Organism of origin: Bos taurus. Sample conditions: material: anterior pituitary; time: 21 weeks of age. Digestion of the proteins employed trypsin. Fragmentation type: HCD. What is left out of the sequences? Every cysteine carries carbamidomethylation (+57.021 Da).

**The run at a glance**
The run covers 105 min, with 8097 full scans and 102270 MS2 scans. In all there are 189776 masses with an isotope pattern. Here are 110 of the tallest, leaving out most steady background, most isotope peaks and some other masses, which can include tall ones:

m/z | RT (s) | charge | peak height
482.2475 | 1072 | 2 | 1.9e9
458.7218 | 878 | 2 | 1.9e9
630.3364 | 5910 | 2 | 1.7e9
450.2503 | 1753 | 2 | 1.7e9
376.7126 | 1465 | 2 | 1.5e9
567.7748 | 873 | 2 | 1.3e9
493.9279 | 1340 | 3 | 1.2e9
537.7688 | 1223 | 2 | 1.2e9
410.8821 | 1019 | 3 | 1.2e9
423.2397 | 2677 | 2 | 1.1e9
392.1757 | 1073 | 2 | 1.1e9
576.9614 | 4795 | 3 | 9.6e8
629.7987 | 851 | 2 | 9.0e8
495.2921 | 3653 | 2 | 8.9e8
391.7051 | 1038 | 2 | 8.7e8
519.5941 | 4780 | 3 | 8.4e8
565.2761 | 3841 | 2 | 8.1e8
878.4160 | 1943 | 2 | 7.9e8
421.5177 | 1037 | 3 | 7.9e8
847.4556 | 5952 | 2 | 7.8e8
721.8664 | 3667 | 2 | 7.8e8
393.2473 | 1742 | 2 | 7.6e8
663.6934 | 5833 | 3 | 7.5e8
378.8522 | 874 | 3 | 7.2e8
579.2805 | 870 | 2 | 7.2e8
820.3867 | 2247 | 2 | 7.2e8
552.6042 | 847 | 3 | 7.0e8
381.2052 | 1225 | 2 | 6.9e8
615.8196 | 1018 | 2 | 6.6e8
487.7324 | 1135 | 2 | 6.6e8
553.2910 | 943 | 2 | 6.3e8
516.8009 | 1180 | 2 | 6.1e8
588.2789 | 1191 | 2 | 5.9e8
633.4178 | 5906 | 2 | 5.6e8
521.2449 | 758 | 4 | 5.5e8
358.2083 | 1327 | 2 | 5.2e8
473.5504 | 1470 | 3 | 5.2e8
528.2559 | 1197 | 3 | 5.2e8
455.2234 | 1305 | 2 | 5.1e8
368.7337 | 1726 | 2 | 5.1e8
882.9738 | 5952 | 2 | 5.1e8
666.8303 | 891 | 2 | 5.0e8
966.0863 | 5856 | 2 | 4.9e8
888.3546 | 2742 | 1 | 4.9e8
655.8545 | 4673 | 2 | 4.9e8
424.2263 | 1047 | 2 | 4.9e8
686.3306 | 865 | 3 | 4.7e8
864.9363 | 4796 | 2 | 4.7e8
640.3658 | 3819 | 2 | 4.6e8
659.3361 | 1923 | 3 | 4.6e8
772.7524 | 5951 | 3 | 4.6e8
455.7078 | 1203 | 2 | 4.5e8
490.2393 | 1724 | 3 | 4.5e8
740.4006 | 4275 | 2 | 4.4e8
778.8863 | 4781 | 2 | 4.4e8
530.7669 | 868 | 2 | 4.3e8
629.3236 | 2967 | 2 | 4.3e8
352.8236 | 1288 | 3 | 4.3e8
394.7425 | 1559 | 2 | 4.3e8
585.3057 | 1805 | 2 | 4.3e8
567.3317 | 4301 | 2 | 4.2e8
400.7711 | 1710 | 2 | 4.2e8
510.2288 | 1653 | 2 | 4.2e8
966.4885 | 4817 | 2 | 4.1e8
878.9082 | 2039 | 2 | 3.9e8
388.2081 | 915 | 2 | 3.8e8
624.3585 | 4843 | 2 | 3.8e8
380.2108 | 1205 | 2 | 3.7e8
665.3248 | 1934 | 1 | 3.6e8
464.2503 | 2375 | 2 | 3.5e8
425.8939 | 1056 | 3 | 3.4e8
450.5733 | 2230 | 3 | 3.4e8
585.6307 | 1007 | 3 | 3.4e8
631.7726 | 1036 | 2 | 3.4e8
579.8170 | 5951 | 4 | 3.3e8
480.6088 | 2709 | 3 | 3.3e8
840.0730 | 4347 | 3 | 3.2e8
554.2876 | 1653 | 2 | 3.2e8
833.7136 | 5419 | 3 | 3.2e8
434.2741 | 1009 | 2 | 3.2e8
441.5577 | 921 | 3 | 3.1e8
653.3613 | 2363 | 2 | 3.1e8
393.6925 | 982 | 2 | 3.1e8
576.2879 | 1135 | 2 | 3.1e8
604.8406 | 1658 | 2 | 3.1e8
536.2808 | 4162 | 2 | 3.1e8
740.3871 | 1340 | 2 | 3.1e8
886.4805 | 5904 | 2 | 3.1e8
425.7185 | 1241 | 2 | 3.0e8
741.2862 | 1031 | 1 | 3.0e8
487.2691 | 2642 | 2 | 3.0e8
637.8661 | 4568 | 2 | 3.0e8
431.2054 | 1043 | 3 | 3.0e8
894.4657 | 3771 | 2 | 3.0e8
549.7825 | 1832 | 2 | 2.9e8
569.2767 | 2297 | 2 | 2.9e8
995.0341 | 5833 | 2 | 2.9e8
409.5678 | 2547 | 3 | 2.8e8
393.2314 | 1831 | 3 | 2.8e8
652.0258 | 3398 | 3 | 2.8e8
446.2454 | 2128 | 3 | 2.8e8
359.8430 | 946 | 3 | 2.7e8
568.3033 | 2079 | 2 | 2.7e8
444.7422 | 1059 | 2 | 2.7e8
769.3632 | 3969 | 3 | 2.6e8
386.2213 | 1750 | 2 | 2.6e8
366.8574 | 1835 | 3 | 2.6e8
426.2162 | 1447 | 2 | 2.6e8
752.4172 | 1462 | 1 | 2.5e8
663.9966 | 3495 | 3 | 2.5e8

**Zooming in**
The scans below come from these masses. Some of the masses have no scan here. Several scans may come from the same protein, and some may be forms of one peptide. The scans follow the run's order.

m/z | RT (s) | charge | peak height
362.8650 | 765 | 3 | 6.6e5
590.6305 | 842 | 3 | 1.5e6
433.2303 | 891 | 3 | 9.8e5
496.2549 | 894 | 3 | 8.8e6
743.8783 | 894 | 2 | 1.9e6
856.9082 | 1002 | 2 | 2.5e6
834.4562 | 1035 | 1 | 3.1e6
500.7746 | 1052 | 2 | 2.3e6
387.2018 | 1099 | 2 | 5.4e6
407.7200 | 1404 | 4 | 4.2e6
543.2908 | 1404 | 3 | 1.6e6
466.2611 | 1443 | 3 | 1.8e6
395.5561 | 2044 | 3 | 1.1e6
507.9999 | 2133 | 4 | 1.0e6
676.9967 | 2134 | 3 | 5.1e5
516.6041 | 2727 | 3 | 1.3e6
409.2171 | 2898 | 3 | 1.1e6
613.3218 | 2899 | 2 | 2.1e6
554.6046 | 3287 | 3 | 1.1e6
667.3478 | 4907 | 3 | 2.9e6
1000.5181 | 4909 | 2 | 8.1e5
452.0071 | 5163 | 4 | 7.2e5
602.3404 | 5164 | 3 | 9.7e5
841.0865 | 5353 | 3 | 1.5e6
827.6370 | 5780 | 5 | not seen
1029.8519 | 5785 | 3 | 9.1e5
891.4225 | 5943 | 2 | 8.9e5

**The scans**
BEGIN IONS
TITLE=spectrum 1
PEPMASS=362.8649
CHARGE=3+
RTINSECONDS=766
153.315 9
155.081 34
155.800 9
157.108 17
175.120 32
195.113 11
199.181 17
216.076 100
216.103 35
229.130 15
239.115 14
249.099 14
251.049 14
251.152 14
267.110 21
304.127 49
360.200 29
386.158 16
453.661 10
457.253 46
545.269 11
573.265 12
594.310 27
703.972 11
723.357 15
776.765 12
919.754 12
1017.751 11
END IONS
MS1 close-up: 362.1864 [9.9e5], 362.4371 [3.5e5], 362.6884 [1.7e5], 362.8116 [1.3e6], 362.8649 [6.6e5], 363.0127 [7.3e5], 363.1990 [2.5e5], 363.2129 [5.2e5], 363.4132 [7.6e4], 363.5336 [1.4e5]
Candidate: LLHEHPNAR
Match confidence: very strong, 99%
Other possibilities: -
Peaks accounted for: 157.11 = y1-H2O; 175.12 = y1; 199.18 = a2; 229.13 = y4++; 360.20 = y3; 457.25 = y4; 594.31 = y5; 723.36 = y6

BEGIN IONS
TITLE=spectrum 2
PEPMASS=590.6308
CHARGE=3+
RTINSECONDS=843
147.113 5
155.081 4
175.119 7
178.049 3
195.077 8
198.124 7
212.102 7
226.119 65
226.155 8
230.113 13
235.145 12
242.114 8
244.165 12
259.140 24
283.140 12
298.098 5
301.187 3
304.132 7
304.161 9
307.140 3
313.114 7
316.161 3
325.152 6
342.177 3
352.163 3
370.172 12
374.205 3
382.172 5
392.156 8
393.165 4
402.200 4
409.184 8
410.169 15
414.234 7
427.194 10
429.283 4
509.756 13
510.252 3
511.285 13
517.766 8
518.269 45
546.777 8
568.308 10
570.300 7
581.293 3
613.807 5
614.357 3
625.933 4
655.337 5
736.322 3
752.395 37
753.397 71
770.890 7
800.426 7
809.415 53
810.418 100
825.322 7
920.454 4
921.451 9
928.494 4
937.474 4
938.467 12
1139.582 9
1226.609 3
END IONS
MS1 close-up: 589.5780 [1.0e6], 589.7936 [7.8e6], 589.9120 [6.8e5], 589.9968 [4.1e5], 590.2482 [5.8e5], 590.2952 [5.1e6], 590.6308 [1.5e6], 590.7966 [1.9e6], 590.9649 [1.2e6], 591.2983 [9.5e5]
Candidate: TQGSGLSPNGAGEGQGPKK
Match confidence: strong, 85%
Other possibilities: TQGSGLSPNGAGEGQGKPK (very weak, 5%)
The peaks leave doubt about the order of one residue pair.
Peaks accounted for (top candidate): 147.11 = y1; 212.10 = b2-H2O; 230.11 = b2; 259.14 = a3; 429.28 = y4; 570.30 = y12++; 613.81 = y13++; 614.36 = y6; 770.89 = y17++; 800.43 = y8; 928.49 = y10; 1139.58 = y12; 1226.61 = y13

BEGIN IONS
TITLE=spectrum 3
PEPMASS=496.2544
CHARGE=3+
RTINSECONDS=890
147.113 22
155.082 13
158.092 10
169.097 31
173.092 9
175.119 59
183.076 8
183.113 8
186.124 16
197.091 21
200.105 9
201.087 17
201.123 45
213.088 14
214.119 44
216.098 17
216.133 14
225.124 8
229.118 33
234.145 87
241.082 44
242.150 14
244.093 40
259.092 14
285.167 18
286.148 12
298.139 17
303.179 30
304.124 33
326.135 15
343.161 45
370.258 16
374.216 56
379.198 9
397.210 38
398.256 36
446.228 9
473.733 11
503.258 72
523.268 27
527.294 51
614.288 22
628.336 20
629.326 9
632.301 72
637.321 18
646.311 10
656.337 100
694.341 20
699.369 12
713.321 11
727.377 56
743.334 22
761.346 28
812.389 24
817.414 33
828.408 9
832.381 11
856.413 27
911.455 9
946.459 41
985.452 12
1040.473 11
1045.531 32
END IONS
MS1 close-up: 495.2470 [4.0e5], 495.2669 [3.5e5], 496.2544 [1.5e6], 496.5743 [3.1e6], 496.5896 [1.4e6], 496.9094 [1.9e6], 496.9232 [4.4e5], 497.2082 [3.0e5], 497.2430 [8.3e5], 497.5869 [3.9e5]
Candidate: VNEVVETNRPDSK
Match confidence: very strong, 99%
Other possibilities: -
Peaks accounted for: 147.11 = y1; 186.12 = a2; 197.09 = b2-NH3; 214.12 = b2; 216.13 = y2-H2O; 234.15 = y2; 326.14 = b3-NH3; 343.16 = b3; 446.23 = y4; 473.73 = y8++; 523.27 = y9++; 637.32 = y11++; 694.34 = y12++; 817.41 = y7; 946.46 = y8; 1045.53 = y9
Apparently also in the isolation window: RQLEEAEEEAQR (3+, m/z 496.57): 175.12 = y1; 285.17 = b2; 303.18 = y2; 374.22 = y3; 503.26 = y4; 527.29 = b4; 632.30 = y5; 656.34 = b5; 727.38 = b6; 761.35 = y6; 832.38 = y7; 856.41 = b7

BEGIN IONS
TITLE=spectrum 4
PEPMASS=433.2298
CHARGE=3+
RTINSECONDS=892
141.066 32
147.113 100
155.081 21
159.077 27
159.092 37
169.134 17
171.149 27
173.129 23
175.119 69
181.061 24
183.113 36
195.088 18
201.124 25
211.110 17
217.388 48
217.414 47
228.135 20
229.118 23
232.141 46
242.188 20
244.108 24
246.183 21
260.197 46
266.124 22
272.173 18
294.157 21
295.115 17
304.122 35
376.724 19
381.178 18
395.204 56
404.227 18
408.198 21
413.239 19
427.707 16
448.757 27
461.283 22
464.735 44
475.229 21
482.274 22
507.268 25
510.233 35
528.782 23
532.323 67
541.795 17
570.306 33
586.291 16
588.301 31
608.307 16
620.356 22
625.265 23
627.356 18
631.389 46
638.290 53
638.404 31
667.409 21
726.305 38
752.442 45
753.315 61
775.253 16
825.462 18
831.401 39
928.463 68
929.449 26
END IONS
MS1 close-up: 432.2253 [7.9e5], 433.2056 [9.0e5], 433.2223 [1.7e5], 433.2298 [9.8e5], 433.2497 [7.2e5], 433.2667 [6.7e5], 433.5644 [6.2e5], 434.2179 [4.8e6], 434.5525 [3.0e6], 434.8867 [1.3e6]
Candidate: GTGWAGHVAGTRK
Match confidence: very strong, 99%
Other possibilities: -
Peaks accounted for: 141.07 = b2-H2O; 147.11 = y1; 159.08 = b2; 159.09 = W immonium; 228.14 = int VAG; 266.12 = int AGH; 294.16 = int GHV; 404.23 = y8-H2O++; 413.24 = y8++; 448.76 = y9++; 461.28 = y4; 532.32 = y5; 541.80 = y10++; 570.31 = y11++; 631.39 = y6; 825.46 = y8

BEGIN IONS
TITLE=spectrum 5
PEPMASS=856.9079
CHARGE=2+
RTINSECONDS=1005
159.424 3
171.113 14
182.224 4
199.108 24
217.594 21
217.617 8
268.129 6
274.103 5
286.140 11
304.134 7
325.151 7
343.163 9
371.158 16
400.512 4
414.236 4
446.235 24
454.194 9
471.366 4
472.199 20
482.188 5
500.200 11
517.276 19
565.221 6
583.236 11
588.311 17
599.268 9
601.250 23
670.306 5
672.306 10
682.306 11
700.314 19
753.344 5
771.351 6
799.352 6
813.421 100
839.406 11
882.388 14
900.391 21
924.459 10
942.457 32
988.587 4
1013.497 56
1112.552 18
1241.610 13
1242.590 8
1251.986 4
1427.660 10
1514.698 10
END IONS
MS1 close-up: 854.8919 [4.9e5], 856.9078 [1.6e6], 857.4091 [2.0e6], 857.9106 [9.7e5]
Candidate: TPSGEEVAEPQAAGGGQK
Match confidence: very strong, 99%
Other possibilities: -
Peaks accounted for: 171.11 = a2; 199.11 = b2; 268.13 = b3-H2O; 274.10 = int SGE; 286.14 = b3; 325.15 = b4-H2O; 343.16 = b4; 371.16 = int PSGE; 446.24 = y5; 454.19 = b5-H2O; 472.20 = b5; 500.20 = int PSGEE; 517.28 = y6; 583.24 = b6-H2O; 588.31 = y7; 599.27 = int PSGEEV; 601.25 = b6; 682.31 = b7-H2O; 700.31 = b7; 753.34 = b8-H2O; 771.35 = b8; 813.42 = y9; 882.39 = b9-H2O; 900.39 = b9; 924.46 = y10-H2O; 942.46 = y10; 1013.50 = y11; 1112.55 = y12; 1241.61 = y13; 1427.66 = y15; 1514.70 = y16

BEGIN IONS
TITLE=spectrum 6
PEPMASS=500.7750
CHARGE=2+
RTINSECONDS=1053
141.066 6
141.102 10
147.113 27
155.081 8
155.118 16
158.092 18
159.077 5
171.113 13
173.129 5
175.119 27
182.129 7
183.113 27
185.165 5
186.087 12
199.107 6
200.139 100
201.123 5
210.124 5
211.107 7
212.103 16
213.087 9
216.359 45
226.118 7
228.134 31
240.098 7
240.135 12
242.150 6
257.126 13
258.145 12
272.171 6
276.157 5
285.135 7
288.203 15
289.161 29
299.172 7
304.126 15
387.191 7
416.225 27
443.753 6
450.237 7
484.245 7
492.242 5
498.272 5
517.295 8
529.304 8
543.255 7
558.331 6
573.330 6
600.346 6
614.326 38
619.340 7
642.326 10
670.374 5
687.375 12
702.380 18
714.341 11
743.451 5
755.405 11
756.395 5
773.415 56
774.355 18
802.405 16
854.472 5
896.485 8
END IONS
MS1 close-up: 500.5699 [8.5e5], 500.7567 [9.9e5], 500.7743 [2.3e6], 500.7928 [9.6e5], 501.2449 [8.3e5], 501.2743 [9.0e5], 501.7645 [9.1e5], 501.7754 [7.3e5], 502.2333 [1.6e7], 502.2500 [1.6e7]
Candidate: NIAGQIQEK
Match confidence: very strong, 99%
Other possibilities: -
Peaks accounted for: 147.11 = y1; 200.14 = a2; 210.12 = b2-H2O; 211.11 = b2-NH3; 228.13 = b2; 242.15 = int IAG; 257.13 = int AGQ; 258.15 = y2-H2O; 276.16 = y2; 299.17 = b3; 387.19 = y3-NH3; 443.75 = y8++; 484.25 = b5; 517.30 = y4; 702.38 = y6; 755.41 = y7-H2O; 756.40 = y7-NH3; 773.42 = y7

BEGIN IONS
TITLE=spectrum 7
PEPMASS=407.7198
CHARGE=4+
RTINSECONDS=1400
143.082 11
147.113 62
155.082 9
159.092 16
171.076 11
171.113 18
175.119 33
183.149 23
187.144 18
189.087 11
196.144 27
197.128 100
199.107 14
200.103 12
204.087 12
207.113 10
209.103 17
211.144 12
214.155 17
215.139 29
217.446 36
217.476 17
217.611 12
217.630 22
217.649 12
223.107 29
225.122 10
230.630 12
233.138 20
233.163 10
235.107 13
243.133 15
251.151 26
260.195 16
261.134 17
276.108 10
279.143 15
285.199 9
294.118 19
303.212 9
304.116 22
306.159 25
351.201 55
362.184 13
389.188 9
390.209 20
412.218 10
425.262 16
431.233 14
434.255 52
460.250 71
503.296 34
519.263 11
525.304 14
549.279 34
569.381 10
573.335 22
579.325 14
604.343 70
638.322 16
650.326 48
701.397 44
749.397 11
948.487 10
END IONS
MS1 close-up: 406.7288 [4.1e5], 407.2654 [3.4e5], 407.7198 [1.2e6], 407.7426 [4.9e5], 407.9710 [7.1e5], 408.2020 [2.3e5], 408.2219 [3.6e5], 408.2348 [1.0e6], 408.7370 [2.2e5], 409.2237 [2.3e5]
Candidate: QISTLHAQVTDMRK
Match confidence: very strong, 99%
Other possibilities: -
Peaks accounted for: 147.11 = y1; 214.16 = a2; 217.45 = y5+++; 217.63 = y3++; 225.12 = b2-NH3; 285.20 = y2-H2O; 303.21 = y2; 412.22 = b4-H2O; 431.23 = b8-H2O++; 434.26 = y3; 525.30 = b5-H2O; 549.28 = y4; 650.33 = y5; 749.40 = y6; 948.49 = y8

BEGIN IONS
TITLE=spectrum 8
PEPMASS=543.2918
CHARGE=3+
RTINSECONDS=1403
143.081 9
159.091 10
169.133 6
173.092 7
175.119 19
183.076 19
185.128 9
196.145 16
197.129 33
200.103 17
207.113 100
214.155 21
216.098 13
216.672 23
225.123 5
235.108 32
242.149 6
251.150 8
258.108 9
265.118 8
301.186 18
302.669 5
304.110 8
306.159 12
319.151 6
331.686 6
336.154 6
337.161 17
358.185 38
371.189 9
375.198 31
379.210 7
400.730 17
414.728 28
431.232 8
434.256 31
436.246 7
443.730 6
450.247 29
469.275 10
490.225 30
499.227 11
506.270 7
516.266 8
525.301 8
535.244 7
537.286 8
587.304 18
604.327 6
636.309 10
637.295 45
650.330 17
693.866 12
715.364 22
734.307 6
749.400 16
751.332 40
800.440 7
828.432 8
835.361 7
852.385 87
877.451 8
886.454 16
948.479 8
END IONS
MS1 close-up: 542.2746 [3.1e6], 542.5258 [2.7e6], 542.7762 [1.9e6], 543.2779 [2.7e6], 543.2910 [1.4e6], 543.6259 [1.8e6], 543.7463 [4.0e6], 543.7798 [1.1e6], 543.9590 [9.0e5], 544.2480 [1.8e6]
The same neutral mass as scan 7, in a different charge state and at about the same time. Recurring here: that scan's y3, y5, y6 and y8.
Candidate: QISTLHAQVTDMRK
Match confidence: strong, 90%
Other possibilities: -
Peaks accounted for: 214.16 = a2; 225.12 = b2-NH3; 242.15 = b2; 301.19 = a3; 331.69 = b6-H2O++; 375.20 = y6++; 431.23 = b8-H2O++; 434.26 = y3; 525.30 = b5-H2O; 537.29 = prec-H2O+++; 650.33 = y5; 693.87 = y12++; 749.40 = y6; 877.45 = y7; 948.48 = y8

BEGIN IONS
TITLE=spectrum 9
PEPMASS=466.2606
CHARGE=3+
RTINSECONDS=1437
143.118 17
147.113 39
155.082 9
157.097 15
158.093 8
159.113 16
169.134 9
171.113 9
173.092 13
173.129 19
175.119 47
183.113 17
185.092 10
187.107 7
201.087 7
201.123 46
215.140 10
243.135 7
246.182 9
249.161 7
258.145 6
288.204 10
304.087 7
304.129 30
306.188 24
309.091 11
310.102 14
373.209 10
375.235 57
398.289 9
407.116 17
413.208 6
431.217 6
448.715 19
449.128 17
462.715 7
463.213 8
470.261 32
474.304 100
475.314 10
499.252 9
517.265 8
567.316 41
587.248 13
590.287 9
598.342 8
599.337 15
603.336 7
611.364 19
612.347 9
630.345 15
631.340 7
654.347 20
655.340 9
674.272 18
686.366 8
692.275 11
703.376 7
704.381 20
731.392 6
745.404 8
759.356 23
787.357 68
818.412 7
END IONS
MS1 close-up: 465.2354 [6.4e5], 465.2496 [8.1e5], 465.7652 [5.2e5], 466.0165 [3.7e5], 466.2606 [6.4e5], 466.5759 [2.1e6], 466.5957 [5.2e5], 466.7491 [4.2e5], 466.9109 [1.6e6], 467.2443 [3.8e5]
Candidate: AKSETILSPPPEK
Match confidence: very strong, 99%
Other possibilities: -
Peaks accounted for: 147.11 = y1; 183.11 = b2-NH3; 187.11 = y3++; 258.15 = y2-H2O; 373.21 = y3; 470.26 = y4; 499.25 = b5-H2O; 517.27 = b5; 567.32 = y5; 630.35 = b6; 654.35 = y6

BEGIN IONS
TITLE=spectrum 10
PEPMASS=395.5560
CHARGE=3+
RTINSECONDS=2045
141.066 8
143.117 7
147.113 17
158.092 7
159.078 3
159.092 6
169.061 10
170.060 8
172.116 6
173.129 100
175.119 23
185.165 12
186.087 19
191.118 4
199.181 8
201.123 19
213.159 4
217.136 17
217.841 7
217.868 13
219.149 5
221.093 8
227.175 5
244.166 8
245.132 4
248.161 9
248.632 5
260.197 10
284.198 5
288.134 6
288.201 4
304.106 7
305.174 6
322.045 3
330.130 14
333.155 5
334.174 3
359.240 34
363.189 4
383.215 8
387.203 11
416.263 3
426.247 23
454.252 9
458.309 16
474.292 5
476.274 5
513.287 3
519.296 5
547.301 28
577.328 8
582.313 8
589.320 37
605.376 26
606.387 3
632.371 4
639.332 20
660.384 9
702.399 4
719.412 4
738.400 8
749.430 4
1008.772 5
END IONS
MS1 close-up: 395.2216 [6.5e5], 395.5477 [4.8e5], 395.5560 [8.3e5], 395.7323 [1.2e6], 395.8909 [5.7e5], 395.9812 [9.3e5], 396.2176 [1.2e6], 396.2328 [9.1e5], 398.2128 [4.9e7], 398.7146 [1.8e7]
Candidate: YGLLVGGAAAHR
Match confidence: very strong, 99%
Other possibilities: -
Peaks accounted for: 158.09 = y1-NH3; 175.12 = y1; 221.09 = b2; 334.17 = b3; 383.22 = y3; 426.25 = y9++; 454.25 = y4; 582.31 = y6; 639.33 = y7; 738.40 = y8

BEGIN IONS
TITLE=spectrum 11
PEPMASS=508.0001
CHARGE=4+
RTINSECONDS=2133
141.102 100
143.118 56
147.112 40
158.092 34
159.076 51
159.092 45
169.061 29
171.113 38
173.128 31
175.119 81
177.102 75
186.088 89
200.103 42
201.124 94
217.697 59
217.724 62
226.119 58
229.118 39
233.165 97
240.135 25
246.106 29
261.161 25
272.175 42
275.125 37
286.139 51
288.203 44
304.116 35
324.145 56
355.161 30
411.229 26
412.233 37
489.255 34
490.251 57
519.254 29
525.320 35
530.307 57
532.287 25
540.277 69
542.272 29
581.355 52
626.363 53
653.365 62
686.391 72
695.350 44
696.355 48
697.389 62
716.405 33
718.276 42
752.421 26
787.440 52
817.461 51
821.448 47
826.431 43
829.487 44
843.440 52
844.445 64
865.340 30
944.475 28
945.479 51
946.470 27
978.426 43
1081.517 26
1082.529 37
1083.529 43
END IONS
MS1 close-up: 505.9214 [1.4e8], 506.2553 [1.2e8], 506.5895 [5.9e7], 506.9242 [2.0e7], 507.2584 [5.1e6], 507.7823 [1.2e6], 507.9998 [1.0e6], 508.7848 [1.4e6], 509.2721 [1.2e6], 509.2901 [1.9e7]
Candidate: LFSSHDYGAPQEATLGAHK
Match confidence: strong, 90%
Other possibilities: -
Peaks accounted for: 147.11 = y1; 233.17 = a2; 261.16 = b2; 412.23 = y4; 525.32 = y5; 626.36 = y6; 697.39 = y7; 826.43 = y8; 978.43 = b9

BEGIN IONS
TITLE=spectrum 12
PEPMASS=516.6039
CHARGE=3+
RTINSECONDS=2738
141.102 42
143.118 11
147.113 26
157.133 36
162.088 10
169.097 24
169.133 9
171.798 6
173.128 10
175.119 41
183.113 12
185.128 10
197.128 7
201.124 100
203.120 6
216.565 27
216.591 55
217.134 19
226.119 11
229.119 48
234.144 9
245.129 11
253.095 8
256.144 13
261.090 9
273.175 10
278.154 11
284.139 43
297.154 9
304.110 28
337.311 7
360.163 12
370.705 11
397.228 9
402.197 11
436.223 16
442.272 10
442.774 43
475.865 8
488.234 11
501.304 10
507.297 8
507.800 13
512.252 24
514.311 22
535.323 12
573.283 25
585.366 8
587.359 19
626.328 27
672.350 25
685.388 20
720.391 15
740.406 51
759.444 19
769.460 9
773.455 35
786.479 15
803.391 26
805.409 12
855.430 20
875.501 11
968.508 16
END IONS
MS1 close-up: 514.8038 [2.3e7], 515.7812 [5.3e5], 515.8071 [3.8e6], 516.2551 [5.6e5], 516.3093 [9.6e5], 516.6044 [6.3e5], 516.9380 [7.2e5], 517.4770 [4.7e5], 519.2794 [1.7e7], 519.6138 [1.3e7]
Candidate: GAPAPWLDPEGPGKR
Match confidence: very strong, 99%
Other possibilities: -
Peaks accounted for: 175.12 = y1; 226.12 = b3; 297.15 = b4; 370.71 = y7++; 514.31 = y5; 626.33 = y11++; 740.41 = y7; 855.43 = y8; 968.51 = y9

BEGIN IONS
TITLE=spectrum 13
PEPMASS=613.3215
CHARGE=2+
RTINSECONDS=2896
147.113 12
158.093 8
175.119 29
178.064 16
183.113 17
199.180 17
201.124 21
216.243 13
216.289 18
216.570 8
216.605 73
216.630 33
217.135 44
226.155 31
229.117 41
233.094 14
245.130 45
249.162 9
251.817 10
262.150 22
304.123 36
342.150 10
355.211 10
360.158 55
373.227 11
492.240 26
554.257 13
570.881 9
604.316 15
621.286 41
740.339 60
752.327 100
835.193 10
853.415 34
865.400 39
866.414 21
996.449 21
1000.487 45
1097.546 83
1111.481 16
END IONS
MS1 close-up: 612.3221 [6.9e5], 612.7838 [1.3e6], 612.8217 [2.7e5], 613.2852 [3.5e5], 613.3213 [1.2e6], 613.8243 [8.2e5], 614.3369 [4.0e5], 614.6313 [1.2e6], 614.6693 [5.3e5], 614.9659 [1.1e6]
Candidate: KPFIWEYSR
Match confidence: very strong, 99%
Other possibilities: -
Peaks accounted for: 158.09 = y1-NH3; 175.12 = y1; 226.16 = b2; 262.15 = y2; 355.21 = b3-H2O; 373.23 = b3; 492.24 = y7-NH3++; 554.26 = y4; 604.32 = prec-H2O++; 740.34 = y5; 853.42 = y6; 1000.49 = y7; 1097.55 = y8
Apparently also in the isolation window: LDMLMETESR (2+, m/z 612.78): 229.12 = b2; 360.16 = b3; 621.29 = y5; 752.33 = y6; 996.45 = y8; 1111.48 = y9

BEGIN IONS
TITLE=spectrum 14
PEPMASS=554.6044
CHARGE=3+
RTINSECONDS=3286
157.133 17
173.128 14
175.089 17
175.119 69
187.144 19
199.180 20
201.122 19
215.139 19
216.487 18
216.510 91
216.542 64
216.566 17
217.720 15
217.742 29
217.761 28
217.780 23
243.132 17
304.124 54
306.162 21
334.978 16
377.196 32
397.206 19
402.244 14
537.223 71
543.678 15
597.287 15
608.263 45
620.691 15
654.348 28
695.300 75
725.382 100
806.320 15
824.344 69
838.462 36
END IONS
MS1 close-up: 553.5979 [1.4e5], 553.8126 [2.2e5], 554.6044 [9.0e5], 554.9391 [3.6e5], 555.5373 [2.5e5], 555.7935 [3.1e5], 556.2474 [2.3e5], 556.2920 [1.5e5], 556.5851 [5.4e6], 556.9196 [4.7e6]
Candidate: KPGLEEAIESACAMR
Match confidence: very strong, 99%
Other possibilities: -
Peaks accounted for: 175.12 = y1; 215.14 = int LE-CO; 243.13 = int LE; 306.16 = y2; 377.20 = y3; 397.21 = int PGLE; 537.22 = y4; 597.29 = int PGLEEA; 608.26 = y5; 654.35 = b6; 695.30 = y6; 725.38 = b7; 806.32 = y7-H2O; 824.34 = y7; 838.46 = b8

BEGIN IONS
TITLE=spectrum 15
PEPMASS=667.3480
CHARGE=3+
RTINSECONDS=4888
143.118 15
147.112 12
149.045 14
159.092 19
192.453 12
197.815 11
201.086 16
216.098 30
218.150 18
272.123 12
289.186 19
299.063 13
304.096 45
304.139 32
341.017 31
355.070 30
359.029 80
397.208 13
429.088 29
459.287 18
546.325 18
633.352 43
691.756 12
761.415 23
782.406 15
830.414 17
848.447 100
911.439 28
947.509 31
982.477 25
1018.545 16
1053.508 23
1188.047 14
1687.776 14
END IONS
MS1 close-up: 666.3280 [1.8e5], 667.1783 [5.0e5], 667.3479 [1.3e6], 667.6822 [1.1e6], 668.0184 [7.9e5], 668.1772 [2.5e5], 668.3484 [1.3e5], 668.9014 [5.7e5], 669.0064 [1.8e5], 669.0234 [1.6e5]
Candidate: SQGPLEVAEAAVSQSSGLAAK
Match confidence: very strong, 99%
Other possibilities: -
Peaks accounted for: 147.11 = y1; 201.09 = int AE; 216.10 = b2; 218.15 = y2; 272.12 = int AEA; 289.19 = y3; 397.21 = int GPLE; 459.29 = y5; 546.33 = y6; 633.35 = y7; 761.42 = y8; 782.41 = b8; 848.45 = y9; 911.44 = b9; 947.51 = y10; 982.48 = b10; 1018.55 = y11; 1053.51 = b11

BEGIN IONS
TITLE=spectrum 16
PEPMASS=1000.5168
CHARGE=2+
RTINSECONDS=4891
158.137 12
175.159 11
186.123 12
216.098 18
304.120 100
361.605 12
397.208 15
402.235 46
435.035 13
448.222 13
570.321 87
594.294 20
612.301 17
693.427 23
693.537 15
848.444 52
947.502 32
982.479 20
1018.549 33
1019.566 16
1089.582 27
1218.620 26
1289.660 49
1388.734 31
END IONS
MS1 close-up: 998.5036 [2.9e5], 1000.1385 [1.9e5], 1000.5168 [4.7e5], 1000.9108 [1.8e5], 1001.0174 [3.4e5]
Same neutral mass as scan 15, in a different charge state and at about the same time. The peaks in common include that scan's b2, b10, y9, y10 and y11.
Candidate: SQGPLEVAEAAVSQSSGLAAK
Match confidence: strong, 90%
Other possibilities: -
Peaks accounted for: 216.10 = b2; 397.21 = int GPLE; 594.29 = b6-H2O; 612.30 = b6; 848.44 = y9; 947.50 = y10; 982.48 = b10; 1018.55 = y11; 1089.58 = y12; 1218.62 = y13; 1289.66 = y14; 1388.73 = y15

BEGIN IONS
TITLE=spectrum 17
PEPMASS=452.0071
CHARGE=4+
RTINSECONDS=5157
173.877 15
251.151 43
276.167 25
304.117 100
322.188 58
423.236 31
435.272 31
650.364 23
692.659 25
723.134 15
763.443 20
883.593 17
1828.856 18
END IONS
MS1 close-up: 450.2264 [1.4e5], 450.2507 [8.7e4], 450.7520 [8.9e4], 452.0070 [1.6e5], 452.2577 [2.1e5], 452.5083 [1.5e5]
Candidate: LHAILEDIHINLFTR
Match confidence: very strong, 99%
Other possibilities: -
Peaks accounted for: 251.15 = b2; 276.17 = y2; 322.19 = b3; 423.24 = y3; 435.27 = b4; 650.36 = y5; 763.44 = y6

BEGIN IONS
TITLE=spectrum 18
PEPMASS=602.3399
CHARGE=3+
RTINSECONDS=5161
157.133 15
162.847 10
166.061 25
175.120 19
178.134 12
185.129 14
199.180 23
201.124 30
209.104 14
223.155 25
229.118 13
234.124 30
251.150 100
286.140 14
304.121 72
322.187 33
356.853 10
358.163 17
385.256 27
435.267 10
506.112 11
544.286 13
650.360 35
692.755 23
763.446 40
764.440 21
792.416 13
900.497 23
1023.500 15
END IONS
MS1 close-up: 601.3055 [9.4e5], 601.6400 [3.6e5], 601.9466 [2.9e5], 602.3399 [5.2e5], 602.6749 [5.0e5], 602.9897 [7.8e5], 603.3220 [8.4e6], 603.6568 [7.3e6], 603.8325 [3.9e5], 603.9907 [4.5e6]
The same neutral mass as scan 17, at another charge and at about the same time. Recurring here: scan 17's b2, b3, b4, y5 and y6.
Candidate: LHAILEDIHINLFTR
Match confidence: very strong, 99%
Other possibilities: -
Peaks accounted for: 157.13 = int AI-CO; 175.12 = y1; 185.13 = int AI; 201.12 = int DI-CO; 209.10 = int HA; 223.16 = a2; 229.12 = int DI; 251.15 = b2; 322.19 = b3; 358.16 = int LED; 435.27 = b4; 650.36 = y5; 763.45 = y6; 792.42 = b7; 900.50 = y7

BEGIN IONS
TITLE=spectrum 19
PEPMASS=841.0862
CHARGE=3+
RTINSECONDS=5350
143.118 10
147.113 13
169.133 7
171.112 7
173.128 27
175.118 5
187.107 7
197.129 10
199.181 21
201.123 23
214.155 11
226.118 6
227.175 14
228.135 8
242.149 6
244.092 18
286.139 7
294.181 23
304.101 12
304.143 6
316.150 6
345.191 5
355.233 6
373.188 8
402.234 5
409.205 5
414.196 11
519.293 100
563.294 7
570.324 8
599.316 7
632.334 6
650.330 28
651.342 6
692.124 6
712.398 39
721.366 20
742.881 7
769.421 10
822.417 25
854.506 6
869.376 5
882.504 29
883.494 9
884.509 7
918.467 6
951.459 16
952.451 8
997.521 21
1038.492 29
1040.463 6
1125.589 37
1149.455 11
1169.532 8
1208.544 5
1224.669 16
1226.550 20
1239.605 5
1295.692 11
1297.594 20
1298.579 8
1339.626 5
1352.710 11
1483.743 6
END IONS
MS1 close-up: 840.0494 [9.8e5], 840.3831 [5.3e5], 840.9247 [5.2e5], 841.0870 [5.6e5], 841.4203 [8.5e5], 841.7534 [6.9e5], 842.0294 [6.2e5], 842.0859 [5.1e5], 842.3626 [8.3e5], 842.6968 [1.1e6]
Candidate: DVDRIIGLDQVAGMSETAMPGAFK
Match confidence: very strong, 99%
Other possibilities: -
Peaks accounted for: 143.12 = int IG-CO; 147.11 = y1; 171.11 = int IG; 187.11 = a2; 199.18 = int II-CO; 226.12 = int PGA; 227.18 = int II; 228.14 = int QV; 244.09 = int DQ; 286.14 = int GLD; 294.18 = y2; 373.19 = int PGAF; 414.20 = int GLDQ; 519.29 = y5; 563.29 = b10++; 599.32 = b5; 650.33 = y6; 712.40 = b6; 721.37 = y7; 769.42 = b7; 822.42 = y8; 854.51 = a8; 882.50 = b8; 951.46 = y9; 997.52 = b9; 1038.49 = y10; 1125.59 = b10; 1169.53 = y11; 1208.54 = y12-H2O; 1224.67 = b11; 1226.55 = y12; 1295.69 = b12; 1297.59 = y13; 1352.71 = b13; 1483.74 = b14

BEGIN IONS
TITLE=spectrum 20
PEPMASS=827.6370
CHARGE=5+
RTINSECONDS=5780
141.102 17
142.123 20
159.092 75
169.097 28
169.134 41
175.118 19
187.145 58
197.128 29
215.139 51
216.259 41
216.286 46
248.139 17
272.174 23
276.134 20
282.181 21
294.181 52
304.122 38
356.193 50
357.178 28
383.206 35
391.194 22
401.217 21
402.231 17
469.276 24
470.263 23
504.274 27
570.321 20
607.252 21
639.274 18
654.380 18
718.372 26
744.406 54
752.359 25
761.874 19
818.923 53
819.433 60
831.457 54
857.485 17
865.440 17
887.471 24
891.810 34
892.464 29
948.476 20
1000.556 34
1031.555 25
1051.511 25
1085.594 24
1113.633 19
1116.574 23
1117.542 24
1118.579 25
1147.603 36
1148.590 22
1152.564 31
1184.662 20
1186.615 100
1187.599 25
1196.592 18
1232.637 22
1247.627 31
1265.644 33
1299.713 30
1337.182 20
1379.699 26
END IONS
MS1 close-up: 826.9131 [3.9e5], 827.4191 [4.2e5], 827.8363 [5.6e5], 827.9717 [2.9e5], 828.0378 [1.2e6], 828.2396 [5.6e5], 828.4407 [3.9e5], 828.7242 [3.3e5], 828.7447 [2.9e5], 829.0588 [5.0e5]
Candidate: ITWLAETEHALPVPAICVTYEHLITKPVLGKDEDFK
Match confidence: strong, 90%
Other possibilities: -
Peaks accounted for: 159.09 = W immonium; 187.15 = a2; 197.13 = b2-H2O; 215.14 = b2; 282.18 = int ALP; 294.18 = y2; 383.21 = y10+++; 391.19 = y6++; 401.22 = b3; 891.81 = y23+++; 1147.60 = y10; 1152.56 = b10; 1187.60 = y20-H2O++; 1196.59 = y20++; 1247.63 = b11-H2O; 1265.64 = b11; 1337.18 = y23++; 1379.70 = b24++
Apparently also in the isolation window: QEVITEVIPMLEVR (2+, m/z 828.45): 175.12 = y1; 357.18 = b3; 470.26 = b4; 744.41 = y6; 857.49 = y7; 1085.59 = y9

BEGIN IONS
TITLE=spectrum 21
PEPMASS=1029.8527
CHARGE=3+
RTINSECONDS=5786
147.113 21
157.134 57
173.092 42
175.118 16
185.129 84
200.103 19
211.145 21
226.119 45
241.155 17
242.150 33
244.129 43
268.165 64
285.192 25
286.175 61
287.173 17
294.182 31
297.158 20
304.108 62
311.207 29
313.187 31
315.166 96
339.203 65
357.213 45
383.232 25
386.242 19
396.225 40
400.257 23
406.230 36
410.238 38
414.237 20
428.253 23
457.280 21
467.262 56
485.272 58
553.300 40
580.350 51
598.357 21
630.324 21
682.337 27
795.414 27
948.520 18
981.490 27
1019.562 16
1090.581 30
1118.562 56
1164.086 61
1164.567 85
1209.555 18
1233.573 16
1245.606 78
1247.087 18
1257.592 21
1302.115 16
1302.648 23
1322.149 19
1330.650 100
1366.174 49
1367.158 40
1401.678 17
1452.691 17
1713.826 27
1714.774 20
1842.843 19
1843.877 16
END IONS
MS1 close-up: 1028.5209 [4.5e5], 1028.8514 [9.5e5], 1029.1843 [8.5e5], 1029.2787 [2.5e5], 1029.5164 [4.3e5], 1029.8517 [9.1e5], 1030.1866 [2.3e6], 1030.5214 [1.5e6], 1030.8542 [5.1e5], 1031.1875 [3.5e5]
Candidate: IATAAGLYGSNLLEHTEIDHWLEFSATK
Match confidence: very strong, 99%
Other possibilities: -
Peaks accounted for: 147.11 = y1; 157.13 = a2; 173.09 = int AT; 185.13 = b2; 200.10 = int AAG; 226.12 = int ATA-H2O; 242.15 = int AGL; 244.13 = int ATA; 268.17 = b3-H2O; 286.18 = b3; 297.16 = int SNL-H2O; 313.19 = int AAGL; 315.17 = int SNL; 339.20 = b4-H2O; 357.21 = b4; 400.26 = a5; 406.23 = y4; 410.24 = b5-H2O; 428.25 = b5; 457.28 = a6; 467.26 = b6-H2O; 485.27 = b6; 553.30 = y5; 580.35 = b7-H2O; 598.36 = b7; 682.34 = y6; 795.41 = y7; 981.49 = y8; 1118.56 = y9; 1164.09 = y20++; 1233.57 = y10; 1245.61 = y21++; 1322.15 = y23-NH3++; 1330.65 = y23++; 1366.17 = y24++; 1401.68 = y25++; 1713.83 = y14; 1842.84 = y15

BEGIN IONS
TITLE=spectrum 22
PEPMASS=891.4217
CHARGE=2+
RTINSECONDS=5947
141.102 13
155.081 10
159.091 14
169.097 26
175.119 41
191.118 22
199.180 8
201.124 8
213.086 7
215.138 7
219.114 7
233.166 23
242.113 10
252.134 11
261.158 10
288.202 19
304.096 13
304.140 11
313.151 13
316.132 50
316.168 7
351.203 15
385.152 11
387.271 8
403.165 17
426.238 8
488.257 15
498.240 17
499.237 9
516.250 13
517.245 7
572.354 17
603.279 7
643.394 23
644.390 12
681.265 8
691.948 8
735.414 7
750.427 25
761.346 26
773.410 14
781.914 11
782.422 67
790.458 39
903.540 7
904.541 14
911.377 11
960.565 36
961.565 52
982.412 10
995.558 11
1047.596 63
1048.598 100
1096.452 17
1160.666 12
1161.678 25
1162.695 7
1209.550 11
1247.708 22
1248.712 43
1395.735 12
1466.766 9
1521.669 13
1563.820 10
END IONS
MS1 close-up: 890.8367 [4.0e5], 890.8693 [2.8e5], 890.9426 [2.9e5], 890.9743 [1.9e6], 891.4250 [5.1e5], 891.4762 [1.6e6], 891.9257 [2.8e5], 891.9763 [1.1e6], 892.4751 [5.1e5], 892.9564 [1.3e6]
Candidate: FIPGSALNAMVEMMDR
Match confidence: strong, 90%
Other possibilities: -
Peaks accounted for: 175.12 = y1; 233.17 = a2; 261.16 = b2; 681.27 = y5; 761.35 = y14++; 782.42 = b8-H2O; 911.38 = y7; 982.41 = y8; 1096.45 = y9; 1209.55 = y10; 1521.67 = y14
Apparently also in the isolation window: AFPAM(+15.99)SLSGLFANAVLR (2+, m/z 890.97): 219.11 = b2; 288.20 = y2; 387.27 = y3; 572.35 = y5; 790.46 = y7; 903.54 = y8; 960.57 = y9; 1047.60 = y10; 1247.71 = y12

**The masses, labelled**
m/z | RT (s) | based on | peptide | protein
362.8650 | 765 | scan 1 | LLHEHPNAR | NPPC
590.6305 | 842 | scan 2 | TQGSGLSPNGAGEGQGPKK | EPRS1
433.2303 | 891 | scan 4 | GTGWAGHVAGTRK | QPRT
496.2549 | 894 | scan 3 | VNEVVETNRPDSK | PSMD6
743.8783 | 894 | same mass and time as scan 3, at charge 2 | VNEVVETNRPDSK | PSMD6
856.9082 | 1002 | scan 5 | TPSGEEVAEPQAAGGGQK | NPPC
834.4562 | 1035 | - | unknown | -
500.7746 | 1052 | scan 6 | NIAGQIQEK | UNC45A
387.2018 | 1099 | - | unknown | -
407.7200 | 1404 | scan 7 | QISTLHAQVTDMRK | MYH9
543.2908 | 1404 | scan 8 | QISTLHAQVTDMRK | MYH9
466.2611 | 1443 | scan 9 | AKSETILSPPPEK | MACROH2A2
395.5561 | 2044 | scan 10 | YGLLVGGAAAHR | QPRT
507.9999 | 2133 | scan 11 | LFSSHDYGAPQEATLGAHK | FKBP10
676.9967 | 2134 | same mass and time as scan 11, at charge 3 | LFSSHDYGAPQEATLGAHK | FKBP10
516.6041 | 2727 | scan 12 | GAPAPWLDPEGPGKR | RPH3AL
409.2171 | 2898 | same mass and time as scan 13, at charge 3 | KPFIWEYSR | EPRS1
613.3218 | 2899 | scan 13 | KPFIWEYSR | EPRS1
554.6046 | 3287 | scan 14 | KPGLEEAIESACAMR | IARS2
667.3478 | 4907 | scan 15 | SQGPLEVAEAAVSQSSGLAAK | MACROH2A2
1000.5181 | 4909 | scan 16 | SQGPLEVAEAAVSQSSGLAAK | MACROH2A2
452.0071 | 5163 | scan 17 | LHAILEDIHINLFTR | EPRS1
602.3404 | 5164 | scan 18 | LHAILEDIHINLFTR | EPRS1
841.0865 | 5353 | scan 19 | DVDRIIGLDQVAGMSETAMPGAFK | MYH9
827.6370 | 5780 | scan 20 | ITWLAETEHALPVPAICVTYEHLITKPVLGKDEDFK | EPRS1
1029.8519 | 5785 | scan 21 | IATAAGLYGSNLLEHTEIDHWLEFSATK | EPRS1
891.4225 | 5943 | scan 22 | FIPGSALNAMVEMMDR | IARS2

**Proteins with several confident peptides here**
- Scans 1 and 5: 2 peptides of C-type natriuretic peptide (NPPC, P55206). These scans cover residues 34-51 and 88-96 of its 126 residues.
- Scans 2, 13, 17, 18, 20 and 21: 5 peptides of Bifunctional glutamate/proline--tRNA ligase (EPRS1, A0AAA9TMZ2). These scans cover residues 61-88, 417-425, 614-649, 998-1016 and 1407-1421 of its 1518 residues.
- Scans 4 and 10: 2 peptides of Nicotinate-nucleotide pyrophosphorylase [carboxylating] (QPRT, Q3T063). These scans cover residues 127-139 and 150-161 of its 299 residues.
- Scans 7, 8 and 19: 2 peptides of Myosin-9 (MYH9, F1MQ37). These scans cover residues 614-637 and 1358-1371 of its 1965 residues.
- Scans 9, 15 and 16: 2 peptides of Core histone macro-H2A (MACROH2A2, Q1LZ92). These scans cover residues 122-134 and 251-271 of its 372 residues.
- Scans 14 and 22: 2 peptides of Isoleucine--tRNA ligase, mitochondrial (IARS2, G3MWG4). These scans cover residues 501-516 and 872-886 of its 1012 residues.